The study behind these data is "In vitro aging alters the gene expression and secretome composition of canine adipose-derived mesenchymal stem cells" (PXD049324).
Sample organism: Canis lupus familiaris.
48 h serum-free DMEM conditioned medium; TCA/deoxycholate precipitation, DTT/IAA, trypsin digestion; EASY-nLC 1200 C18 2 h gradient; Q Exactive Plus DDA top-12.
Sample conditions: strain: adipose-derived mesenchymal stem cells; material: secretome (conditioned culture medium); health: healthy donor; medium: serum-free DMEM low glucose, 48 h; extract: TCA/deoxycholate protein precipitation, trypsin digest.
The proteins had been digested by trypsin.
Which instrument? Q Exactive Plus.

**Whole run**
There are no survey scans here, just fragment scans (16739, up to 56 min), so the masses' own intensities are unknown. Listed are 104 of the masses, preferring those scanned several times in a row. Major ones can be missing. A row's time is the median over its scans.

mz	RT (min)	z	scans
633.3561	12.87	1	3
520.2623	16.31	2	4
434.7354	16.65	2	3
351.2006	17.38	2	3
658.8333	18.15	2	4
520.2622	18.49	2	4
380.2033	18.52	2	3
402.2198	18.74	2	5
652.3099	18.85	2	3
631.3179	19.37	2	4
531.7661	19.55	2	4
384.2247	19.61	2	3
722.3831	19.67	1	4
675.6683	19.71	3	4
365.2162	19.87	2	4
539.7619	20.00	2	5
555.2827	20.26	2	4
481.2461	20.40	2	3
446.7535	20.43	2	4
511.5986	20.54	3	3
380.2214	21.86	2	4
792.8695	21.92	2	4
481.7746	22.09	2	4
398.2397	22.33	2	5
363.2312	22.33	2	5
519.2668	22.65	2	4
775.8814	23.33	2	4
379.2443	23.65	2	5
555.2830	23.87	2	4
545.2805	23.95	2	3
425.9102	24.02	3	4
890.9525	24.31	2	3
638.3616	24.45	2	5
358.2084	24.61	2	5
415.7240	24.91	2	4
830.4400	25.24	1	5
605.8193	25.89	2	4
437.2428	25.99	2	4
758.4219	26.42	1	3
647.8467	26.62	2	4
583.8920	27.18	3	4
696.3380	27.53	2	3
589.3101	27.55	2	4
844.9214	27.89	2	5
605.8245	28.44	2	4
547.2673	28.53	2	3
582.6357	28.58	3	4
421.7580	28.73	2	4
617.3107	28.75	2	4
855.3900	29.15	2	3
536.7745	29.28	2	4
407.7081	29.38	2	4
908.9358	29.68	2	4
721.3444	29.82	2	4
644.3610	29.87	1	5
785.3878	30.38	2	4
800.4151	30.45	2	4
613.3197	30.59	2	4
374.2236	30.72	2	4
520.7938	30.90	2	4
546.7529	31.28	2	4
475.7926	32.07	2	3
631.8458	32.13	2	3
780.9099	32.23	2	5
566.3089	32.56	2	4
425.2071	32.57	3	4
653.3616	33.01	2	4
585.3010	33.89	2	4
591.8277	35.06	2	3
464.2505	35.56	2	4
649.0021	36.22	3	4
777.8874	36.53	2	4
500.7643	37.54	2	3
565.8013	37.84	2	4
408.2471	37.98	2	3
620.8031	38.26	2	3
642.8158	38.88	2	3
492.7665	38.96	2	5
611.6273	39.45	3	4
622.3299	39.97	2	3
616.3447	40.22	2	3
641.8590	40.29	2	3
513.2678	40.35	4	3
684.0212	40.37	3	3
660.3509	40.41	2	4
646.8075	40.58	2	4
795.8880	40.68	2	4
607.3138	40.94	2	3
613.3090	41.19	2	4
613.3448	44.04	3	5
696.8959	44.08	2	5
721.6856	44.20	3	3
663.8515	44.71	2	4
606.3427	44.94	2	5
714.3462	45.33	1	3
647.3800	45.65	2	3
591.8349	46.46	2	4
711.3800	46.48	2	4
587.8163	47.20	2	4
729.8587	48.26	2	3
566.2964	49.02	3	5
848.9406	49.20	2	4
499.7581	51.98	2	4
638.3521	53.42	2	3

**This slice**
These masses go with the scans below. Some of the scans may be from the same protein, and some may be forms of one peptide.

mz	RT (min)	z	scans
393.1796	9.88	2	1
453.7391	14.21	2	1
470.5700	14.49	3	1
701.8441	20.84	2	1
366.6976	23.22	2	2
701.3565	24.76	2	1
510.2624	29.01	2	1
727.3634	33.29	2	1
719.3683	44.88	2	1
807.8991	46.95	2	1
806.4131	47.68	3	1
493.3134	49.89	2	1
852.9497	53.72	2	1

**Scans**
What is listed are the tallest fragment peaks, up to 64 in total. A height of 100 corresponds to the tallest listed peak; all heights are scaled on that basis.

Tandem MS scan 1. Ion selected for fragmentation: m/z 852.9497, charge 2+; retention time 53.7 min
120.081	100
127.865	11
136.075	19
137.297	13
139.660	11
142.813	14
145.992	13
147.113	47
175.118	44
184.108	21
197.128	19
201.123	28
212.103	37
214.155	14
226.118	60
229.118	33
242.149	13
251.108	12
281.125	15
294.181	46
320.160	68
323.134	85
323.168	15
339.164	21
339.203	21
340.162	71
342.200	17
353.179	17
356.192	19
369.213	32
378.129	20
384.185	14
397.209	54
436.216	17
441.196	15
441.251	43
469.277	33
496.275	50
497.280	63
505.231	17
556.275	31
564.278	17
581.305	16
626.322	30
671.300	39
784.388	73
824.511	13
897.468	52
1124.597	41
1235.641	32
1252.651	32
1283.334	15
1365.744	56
Peak assignments: 147.11 is y1; 294.18 is y2; 441.25 is y3; 556.28 is y4; 671.30 is y5; 784.39 is y6; 897.47 is y7; 1124.60 is y9; 1252.65 is y10; 1365.74 is y11; 212.10 is b2; 340.16 is b3; 581.31 is b5; 1235.64 is y10-NH3; 323.13 is b3-NH3; 436.22 is b4-NH3; 564.28 is b5-NH3; 184.11 is a2; 201.12 is internal-LD-CO; 214.16 is internal-QL-CO; 226.12 is internal-PQ; 229.12 is internal-LD; 242.15 is internal-QL; 339.20 is internal-PQL; 342.20 is internal-LLD; 356.19 is internal-LQN; 378.13 is internal-DDF; 469.28 is internal-LQNL; 120.08 is F immonium
Candidate sequences:
* NPQLQNLLLDDFFK | high
Source protein: 6-phosphogluconate dehydrogenase, decarboxylating (PGD, A0A8C0NZ22)

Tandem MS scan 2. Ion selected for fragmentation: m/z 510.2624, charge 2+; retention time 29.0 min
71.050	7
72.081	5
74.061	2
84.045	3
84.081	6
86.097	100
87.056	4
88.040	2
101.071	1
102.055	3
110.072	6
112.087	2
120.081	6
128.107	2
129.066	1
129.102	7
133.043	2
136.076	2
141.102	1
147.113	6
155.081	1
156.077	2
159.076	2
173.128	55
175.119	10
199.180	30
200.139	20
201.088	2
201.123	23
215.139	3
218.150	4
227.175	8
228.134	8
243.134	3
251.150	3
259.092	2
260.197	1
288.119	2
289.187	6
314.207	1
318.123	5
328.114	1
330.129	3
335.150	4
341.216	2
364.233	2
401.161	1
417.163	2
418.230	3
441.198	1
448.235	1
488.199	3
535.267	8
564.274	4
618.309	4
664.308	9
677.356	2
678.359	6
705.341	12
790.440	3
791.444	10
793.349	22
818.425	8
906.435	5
Peak assignments: 175.12 is y1; 335.15 is y2; 448.24 is y3; 535.27 is y4; 664.31 is y5; 793.35 is y6; 906.44 is y7; 227.18 is b2; 318.12 is y2-NH3; 199.18 is a2; 173.13 is internal-SI-CO; 201.12 is internal-SI; 215.14 is internal-LE-CO; 243.13 is internal-LE; 259.09 is internal-EE; 84.05 is E-H2O immonium; 86.10 is L/I immonium; 102.06 is E immonium; 112.09 is R-NH3 immonium; 133.04 is C(cam) immonium
Candidate sequences:
* LLEESIC(cam)R | high
Source protein: Paralemmin-1 (A0A8C0NVT0)

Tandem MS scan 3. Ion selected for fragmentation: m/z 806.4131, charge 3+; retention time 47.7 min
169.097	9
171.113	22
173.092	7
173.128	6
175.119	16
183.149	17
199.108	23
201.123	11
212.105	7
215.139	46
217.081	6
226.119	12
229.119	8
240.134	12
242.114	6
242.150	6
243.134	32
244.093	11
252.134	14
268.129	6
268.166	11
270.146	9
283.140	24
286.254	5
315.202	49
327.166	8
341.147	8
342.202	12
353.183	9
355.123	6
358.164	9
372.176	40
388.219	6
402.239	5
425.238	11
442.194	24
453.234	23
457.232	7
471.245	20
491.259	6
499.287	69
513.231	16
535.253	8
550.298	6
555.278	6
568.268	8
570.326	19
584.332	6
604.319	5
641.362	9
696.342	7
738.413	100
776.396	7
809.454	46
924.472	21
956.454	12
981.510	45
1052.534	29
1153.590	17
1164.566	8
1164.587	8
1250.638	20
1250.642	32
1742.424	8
Peak assignments: 315.20 is y3; 402.24 is y4; 499.29 is y5; 570.33 is y6; 641.36 is y7; 738.41 is y8; 809.45 is y9; 924.47 is y10; 981.51 is y11; 491.26 is y11++; 1052.53 is y12; 1153.59 is y13; 1250.64 is y14; 243.13 is b2; 372.18 is b3; 471.25 is b4; 584.33 is b5; 956.45 is b9; 201.12 is y2-NH3; 453.23 is b4-H2O; 215.14 is a2; 169.10 is internal-AP; 171.11 is internal-PT-CO; 173.09 is internal-TA; 199.11 is internal-PT; 226.12 is internal-AGP; 229.12 is internal-EV; 240.13 is internal-APA; 244.09 is internal-DAG; 252.13 is internal-PTA-H2O; 268.17 is internal-GPL; 270.15 is internal-PTA; 327.17 is internal-PTAG; 341.15 is internal-DAGP; 342.20 is internal-IEV; 353.18 is internal-APSP; 358.16 is internal-LED; 442.19 is internal-PTAGD; 457.23 is internal-VLED; 513.23 is internal-PTAGDA
Candidate sequences:
* EIEVLEDAGPLPTAGDAPAAPSPAK as its M+1 isotope | high
Source protein: Paralemmin-1 (A0A8C0NVT0)

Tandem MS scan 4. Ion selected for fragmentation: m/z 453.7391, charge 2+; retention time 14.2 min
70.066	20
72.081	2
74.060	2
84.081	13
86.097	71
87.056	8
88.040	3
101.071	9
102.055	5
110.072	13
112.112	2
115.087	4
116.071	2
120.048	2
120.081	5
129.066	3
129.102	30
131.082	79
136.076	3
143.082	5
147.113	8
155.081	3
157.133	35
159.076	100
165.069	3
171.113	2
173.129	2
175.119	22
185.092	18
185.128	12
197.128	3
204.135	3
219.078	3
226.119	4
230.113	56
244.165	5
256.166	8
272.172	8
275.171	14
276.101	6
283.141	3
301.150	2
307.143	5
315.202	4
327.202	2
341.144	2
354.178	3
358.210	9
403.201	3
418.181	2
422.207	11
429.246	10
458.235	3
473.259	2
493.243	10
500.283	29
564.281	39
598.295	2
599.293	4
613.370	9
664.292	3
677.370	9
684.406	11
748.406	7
Peak assignments: 147.11 is y1; 275.17 is y2; 422.21 is y3; 493.24 is y4; 564.28 is y5; 677.37 is y6; 748.41 is y7; 159.08 is b2; 230.11 is b3; 129.10 is y1-H2O; 358.21 is y3-CH4SO; 429.25 is y4-CH4SO; 500.28 is y5-CH4SO; 613.37 is y6-CH4SO; 684.41 is y7-CH4SO; 131.08 is a2; 115.09 is internal-AA-CO; 143.08 is internal-AA; 157.13 is internal-AI-CO; 185.13 is internal-AI; 219.08 is internal-AM(ox); 256.17 is internal-AAI; 276.10 is internal-M(ox)Q; 327.20 is internal-AAIA; 403.20 is internal-IAAM(ox); 84.08 is K-NH3 immonium; 86.10 is L/I immonium; 101.07 is Q immonium
Candidate sequences:
* SAAIAAM(ox)QK | high
Source protein: Matrix metalloproteinase-14 (MMP14, A0A8C0NSG8)

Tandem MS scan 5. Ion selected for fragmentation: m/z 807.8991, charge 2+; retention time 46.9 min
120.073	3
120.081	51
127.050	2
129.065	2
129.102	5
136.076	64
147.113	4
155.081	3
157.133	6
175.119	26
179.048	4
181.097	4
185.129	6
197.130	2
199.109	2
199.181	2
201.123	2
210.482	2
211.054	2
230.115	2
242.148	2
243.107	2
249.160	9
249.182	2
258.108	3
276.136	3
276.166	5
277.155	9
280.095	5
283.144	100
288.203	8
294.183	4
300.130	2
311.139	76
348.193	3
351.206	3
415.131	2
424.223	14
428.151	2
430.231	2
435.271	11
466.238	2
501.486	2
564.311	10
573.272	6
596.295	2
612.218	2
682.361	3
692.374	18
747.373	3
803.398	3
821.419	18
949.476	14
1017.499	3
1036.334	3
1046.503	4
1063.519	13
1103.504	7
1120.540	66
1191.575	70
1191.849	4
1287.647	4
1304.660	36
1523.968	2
Peak assignments: none made
Candidate sequences: no peptide assigned

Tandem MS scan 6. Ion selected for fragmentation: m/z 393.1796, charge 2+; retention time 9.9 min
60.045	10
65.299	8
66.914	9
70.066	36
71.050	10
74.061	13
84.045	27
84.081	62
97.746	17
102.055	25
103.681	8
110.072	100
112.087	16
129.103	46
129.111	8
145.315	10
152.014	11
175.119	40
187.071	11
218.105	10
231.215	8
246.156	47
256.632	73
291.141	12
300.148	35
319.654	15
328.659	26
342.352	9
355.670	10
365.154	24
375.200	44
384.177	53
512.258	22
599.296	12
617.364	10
Peak assignments: 175.12 is y1; 246.16 is y2; 375.20 is y3; 512.26 is y4; 256.63 is y4++; 599.30 is y5; 300.15 is y5++; 328.66 is y6++; 187.07 is b2; 291.14 is y5-H2O++; 319.65 is y6-H2O++; 102.06 is a1; 384.18 is p-H2O++; 60.05 is S immonium; 84.05 is E-H2O immonium; 110.07 is H immonium; 112.09 is R-NH3 immonium
Candidate sequences:
* EGSHEAR | high
Source protein: Phenylalanine--tRNA ligase alpha subunit (FARSA, A0A8C0TK37)

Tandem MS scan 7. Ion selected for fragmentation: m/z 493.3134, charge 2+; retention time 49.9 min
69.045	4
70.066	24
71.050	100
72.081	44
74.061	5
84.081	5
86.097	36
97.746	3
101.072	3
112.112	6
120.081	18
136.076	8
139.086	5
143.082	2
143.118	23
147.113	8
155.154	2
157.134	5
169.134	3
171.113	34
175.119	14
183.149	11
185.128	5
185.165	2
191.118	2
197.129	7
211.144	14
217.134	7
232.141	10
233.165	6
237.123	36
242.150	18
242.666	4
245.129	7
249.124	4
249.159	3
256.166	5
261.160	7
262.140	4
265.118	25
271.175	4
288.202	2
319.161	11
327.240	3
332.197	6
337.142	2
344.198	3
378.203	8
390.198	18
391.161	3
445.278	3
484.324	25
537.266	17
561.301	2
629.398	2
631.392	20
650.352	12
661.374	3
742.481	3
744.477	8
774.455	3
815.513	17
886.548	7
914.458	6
Peak assignments: 175.12 is y1; 288.20 is y2; 484.32 is y4; 242.67 is y4++; 631.39 is y5; 744.48 is y6; 815.51 is y7; 886.55 is y8; 171.11 is b2; 242.15 is b3; 271.18 is y2-NH3; 143.12 is a2; 143.08 is internal-AA; 157.13 is internal-AL-CO; 169.13 is internal-PV-CO; 185.13 is internal-AL; 197.13 is internal-PV; 217.13 is internal-FP-CO; 233.17 is internal-LF-CO; 245.13 is internal-FP; 256.17 is internal-AAL; 261.16 is internal-LF; 332.20 is internal-ALF; 344.20 is internal-FPV; 70.07 is P immonium; 72.08 is V immonium; 86.10 is L/I immonium; 120.08 is F immonium
Candidate sequences:
* VAALFPVLR | high
Source protein: Sequestosome-1 (SQSTM1, A0A8C0QJ48)

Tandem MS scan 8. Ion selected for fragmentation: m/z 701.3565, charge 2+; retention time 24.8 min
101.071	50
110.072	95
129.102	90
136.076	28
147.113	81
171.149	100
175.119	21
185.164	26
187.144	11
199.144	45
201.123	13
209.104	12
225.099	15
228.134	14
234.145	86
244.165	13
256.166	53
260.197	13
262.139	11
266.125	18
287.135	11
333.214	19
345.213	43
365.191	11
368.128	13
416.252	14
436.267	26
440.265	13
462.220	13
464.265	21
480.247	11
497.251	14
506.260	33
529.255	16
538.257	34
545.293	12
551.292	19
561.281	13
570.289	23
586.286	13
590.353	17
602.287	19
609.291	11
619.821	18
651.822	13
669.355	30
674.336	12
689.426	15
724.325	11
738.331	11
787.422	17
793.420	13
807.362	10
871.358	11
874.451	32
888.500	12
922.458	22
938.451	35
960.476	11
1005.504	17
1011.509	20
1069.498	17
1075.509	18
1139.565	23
Peak assignments: 147.11 is y1; 234.15 is y2; 333.21 is y3; 480.25 is y4; 609.29 is y5; 738.33 is y6; 938.45 is y8; 1075.51 is y9; 538.26 is y9++; 602.29 is y11++; 651.82 is y12++; 199.14 is b2; 256.17 is b3; 464.27 is b5; 551.29 is b6; 793.42 is b8; 922.46 is b9; 1069.50 is b10; 129.10 is y1-H2O; 416.25 is y4-CH4SO; 545.29 is y5-CH4SO; 674.34 is y6-CH4SO; 787.42 is y7-CH4SO; 874.45 is y8-CH4SO; 1011.51 is y9-CH4SO; 506.26 is y9-CH4SO++; 529.26 is y9-H2O++; 1139.57 is y11-CH4SO; 570.29 is y11-CH4SO++; 619.82 is y12-CH4SO++; 1005.50 is b10-CH4SO; 171.15 is a2; 436.27 is a5; 669.36 is p-CH4SO++; 201.12 is internal-SL; 209.10 is internal-AH; 225.10 is internal-HS; 228.13 is internal-VGA; 266.13 is internal-GAH; 365.19 is internal-VGAH; 110.07 is H immonium
Candidate sequences:
* VVGAHSLEEM(ox)VSK | high
Source protein: 6-phosphogluconate dehydrogenase, decarboxylating (PGD, A0A8C0NZ22)

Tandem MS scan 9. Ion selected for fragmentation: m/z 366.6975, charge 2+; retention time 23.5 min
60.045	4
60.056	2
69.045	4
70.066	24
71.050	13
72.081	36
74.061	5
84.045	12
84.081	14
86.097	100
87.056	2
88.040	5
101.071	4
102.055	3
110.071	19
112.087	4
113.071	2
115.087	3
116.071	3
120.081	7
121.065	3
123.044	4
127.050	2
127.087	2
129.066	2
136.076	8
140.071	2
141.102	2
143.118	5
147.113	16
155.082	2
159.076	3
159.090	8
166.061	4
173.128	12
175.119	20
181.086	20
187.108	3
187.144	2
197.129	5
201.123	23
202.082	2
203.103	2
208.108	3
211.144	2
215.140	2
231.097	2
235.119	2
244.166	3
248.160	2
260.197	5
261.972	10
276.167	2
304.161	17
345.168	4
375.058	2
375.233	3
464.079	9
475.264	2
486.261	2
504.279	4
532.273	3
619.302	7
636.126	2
Peak assignments: none made
Candidate sequences: unknown

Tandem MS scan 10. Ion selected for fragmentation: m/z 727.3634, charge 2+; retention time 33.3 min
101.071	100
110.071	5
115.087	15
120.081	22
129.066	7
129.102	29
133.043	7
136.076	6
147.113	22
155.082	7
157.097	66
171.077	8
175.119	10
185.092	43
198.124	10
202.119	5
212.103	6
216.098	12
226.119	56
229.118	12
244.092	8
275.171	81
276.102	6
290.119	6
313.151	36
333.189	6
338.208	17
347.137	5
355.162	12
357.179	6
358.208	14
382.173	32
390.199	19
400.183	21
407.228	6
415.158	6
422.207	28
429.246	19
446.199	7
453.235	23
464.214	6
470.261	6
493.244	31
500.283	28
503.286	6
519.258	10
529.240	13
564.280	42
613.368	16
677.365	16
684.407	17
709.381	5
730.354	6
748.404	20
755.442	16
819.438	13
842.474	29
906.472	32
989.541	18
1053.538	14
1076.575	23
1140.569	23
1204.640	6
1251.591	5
Peak assignments: 147.11 is y1; 275.17 is y2; 422.21 is y3; 493.24 is y4; 564.28 is y5; 677.37 is y6; 748.40 is y7; 819.44 is y8; 906.47 is y9; 1053.54 is y10; 1140.57 is y11; 185.09 is b2; 313.15 is b3; 400.18 is b4; 129.10 is y1-H2O; 358.21 is y3-CH4SO; 429.25 is y4-CH4SO; 500.28 is y5-CH4SO; 613.37 is y6-CH4SO; 684.41 is y7-CH4SO; 755.44 is y8-CH4SO; 842.47 is y9-CH4SO; 989.54 is y10-CH4SO; 1076.58 is y11-CH4SO; 382.17 is b4-H2O; 529.24 is b5-H2O; 157.10 is a2; 198.12 is internal-PQ-CO; 216.10 is internal-QS; 226.12 is internal-PQ; 276.10 is internal-M(ox)Q; 290.12 is internal-AAM(ox); 347.14 is internal-AM(ox)Q; 101.07 is Q immonium; 120.08 is F immonium
Candidate sequences:
* SPQSFSAAIAAM(ox)QK as its M+1 isotope | high
Source protein: Matrix metalloproteinase-14 (MMP14, A0A8C0NSG8)

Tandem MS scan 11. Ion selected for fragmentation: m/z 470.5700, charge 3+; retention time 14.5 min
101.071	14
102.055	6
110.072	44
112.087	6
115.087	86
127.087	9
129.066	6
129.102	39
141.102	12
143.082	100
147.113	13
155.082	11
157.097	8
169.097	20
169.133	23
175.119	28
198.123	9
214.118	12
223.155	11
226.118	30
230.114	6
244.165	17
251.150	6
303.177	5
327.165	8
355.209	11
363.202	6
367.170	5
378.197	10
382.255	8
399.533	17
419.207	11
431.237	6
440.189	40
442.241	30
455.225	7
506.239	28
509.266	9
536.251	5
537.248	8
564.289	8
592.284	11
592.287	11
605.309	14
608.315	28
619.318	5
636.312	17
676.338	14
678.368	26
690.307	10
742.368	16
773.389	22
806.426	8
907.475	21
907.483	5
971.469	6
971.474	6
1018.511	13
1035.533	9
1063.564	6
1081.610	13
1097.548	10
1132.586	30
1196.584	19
Peak assignments: 175.12 is y1; 419.21 is y3; 506.24 is y4; 605.31 is y5; 742.37 is y6; 971.47 is y8; 1196.58 is y10; 399.53 is y10+++; 143.08 is b2; 214.12 is b3; 355.21 is y3-CH4SO; 442.24 is y4-CH4SO; 678.37 is y6-CH4SO; 806.43 is y7-CH4SO; 907.48 is y8-CH4SO; 1035.53 is y9-CH4SO; 1132.59 is y10-CH4SO; 115.09 is a2; 327.17 is internal-PQT; 367.17 is internal-TQH; 455.23 is internal-PQTQ; 592.28 is internal-PQTQH; 101.07 is Q immonium; 110.07 is H immonium; 112.09 is R-NH3 immonium
Candidate sequences:
* AAAPQTQHVSPM(ox)R | high
Source protein: Elongation factor 1-delta (EEF1D, A0A8P0TG83)

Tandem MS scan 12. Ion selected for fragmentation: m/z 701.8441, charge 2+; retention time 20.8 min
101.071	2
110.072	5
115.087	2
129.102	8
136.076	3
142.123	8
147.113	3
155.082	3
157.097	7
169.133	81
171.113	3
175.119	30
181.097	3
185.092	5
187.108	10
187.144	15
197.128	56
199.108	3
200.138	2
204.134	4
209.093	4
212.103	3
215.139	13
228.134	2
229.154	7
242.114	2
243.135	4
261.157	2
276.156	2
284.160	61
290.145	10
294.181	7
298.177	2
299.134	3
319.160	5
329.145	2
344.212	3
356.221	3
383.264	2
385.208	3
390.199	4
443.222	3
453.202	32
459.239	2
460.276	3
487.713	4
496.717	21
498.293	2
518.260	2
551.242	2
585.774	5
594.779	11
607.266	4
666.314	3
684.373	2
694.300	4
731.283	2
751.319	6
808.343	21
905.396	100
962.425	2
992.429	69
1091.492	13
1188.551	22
Peak assignments: 175.12 is y1; 290.15 is y2; 607.27 is y5; 694.30 is y6; 751.32 is y7; 808.34 is y8; 905.40 is y9; 453.20 is y9++; 992.43 is y10; 496.72 is y10++; 1091.49 is y11; 1188.55 is y12; 594.78 is y12++; 215.14 is b2; 498.29 is b5; 487.71 is y10-H2O++; 585.77 is y12-H2O++; 197.13 is b2-H2O; 294.18 is b3-H2O; 187.14 is a2; 155.08 is internal-PG; 157.10 is internal-SP-CO; 171.11 is internal-TP-CO; 181.10 is internal-TP-H2O; 185.09 is internal-SP; 187.11 is internal-VS; 199.11 is internal-TP; 212.10 is internal-PGG; 242.11 is internal-SPG; 284.16 is internal-PVS; 298.18 is internal-TPV; 299.13 is internal-SPGG; 385.21 is internal-TPVS
Candidate sequences:
* LTPVSPGGSSTEDR | high
Source protein: Sequestosome-1 (SQSTM1, A0A8C0QJ48)

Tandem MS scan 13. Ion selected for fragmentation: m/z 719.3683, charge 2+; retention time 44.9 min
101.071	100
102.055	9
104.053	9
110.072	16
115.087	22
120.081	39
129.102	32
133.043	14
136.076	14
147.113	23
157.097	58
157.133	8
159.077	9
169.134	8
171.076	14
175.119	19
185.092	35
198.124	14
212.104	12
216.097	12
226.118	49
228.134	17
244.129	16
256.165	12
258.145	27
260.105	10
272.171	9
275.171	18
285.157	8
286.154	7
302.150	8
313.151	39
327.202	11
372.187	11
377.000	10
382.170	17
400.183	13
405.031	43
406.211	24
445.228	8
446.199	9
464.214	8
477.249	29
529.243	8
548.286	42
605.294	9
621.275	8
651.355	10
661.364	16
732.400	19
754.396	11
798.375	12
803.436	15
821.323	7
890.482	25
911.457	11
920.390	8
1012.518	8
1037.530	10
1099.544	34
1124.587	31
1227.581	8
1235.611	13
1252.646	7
Peak assignments: 147.11 is y1; 275.17 is y2; 406.21 is y3; 477.25 is y4; 548.29 is y5; 661.36 is y6; 732.40 is y7; 803.44 is y8; 890.48 is y9; 1037.53 is y10; 1124.59 is y11; 1252.65 is y12; 185.09 is b2; 313.15 is b3; 400.18 is b4; 129.10 is y1-H2O; 258.15 is y2-NH3; 1235.61 is y12-NH3; 382.17 is b4-H2O; 529.24 is b5-H2O; 157.10 is a2; 285.16 is a3; 372.19 is a4; 159.08 is internal-SA; 198.12 is internal-PQ-CO; 216.10 is internal-QS; 226.12 is internal-PQ; 256.17 is internal-AAI; 260.11 is internal-MQ; 327.20 is internal-AAIA; 101.07 is Q immonium; 104.05 is M immonium; 120.08 is F immonium
Candidate sequences:
* SPQSFSAAIAAMQK as its M+1 isotope | high
Source protein: Matrix metalloproteinase-14 (MMP14, A0A8C0NSG8)

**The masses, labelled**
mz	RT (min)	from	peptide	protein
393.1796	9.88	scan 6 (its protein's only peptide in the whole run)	EGSHEAR	FARSA (rests on one peptide)
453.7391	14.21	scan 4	SAAIAAM(ox)QK	MMP14
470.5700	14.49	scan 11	AAAPQTQHVSPM(ox)R	EEF1D
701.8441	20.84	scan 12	LTPVSPGGSSTEDR	SQSTM1
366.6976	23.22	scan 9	not assigned	-
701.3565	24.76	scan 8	VVGAHSLEEM(ox)VSK	PGD
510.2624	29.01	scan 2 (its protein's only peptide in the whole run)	LLEESIC(cam)R	Paralemmin-1 (A0A8C0NVT0) (rests on one peptide)
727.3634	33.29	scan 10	SPQSFSAAIAAM(ox)QK as its M+1 isotope	MMP14
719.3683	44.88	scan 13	SPQSFSAAIAAMQK as its M+1 isotope	MMP14
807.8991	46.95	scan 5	not assigned	-
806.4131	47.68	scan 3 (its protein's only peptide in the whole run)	EIEVLEDAGPLPTAGDAPAAPSPAK as its M+1 isotope	Paralemmin-1 (A0A8C0NVT0) (rests on one peptide)
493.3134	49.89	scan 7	VAALFPVLR	SQSTM1
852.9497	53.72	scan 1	NPQLQNLLLDDFFK	PGD

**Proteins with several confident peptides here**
- Scans 1 and 8: 2 peptides of 6-phosphogluconate dehydrogenase, decarboxylating (PGD, A0A8C0NZ22). These scans cover residues 52-64 and 383-396 of its 563 residues.
- Scans 2 and 3: 2 peptides of Paralemmin-1 (A0A8C0NVT0). These scans cover residues 677-684 and 688-712 of its 971 residues.
- Scans 4, 10 and 13: 2 peptides of Matrix metalloproteinase-14 (MMP14, A0A8C0NSG8). These scans cover residues 56-69 of its 582 residues.
- Scans 7 and 12: 2 peptides of Sequestosome-1 (SQSTM1, A0A8C0QJ48). These scans cover residues 53-61 and 290-303 of its 463 residues.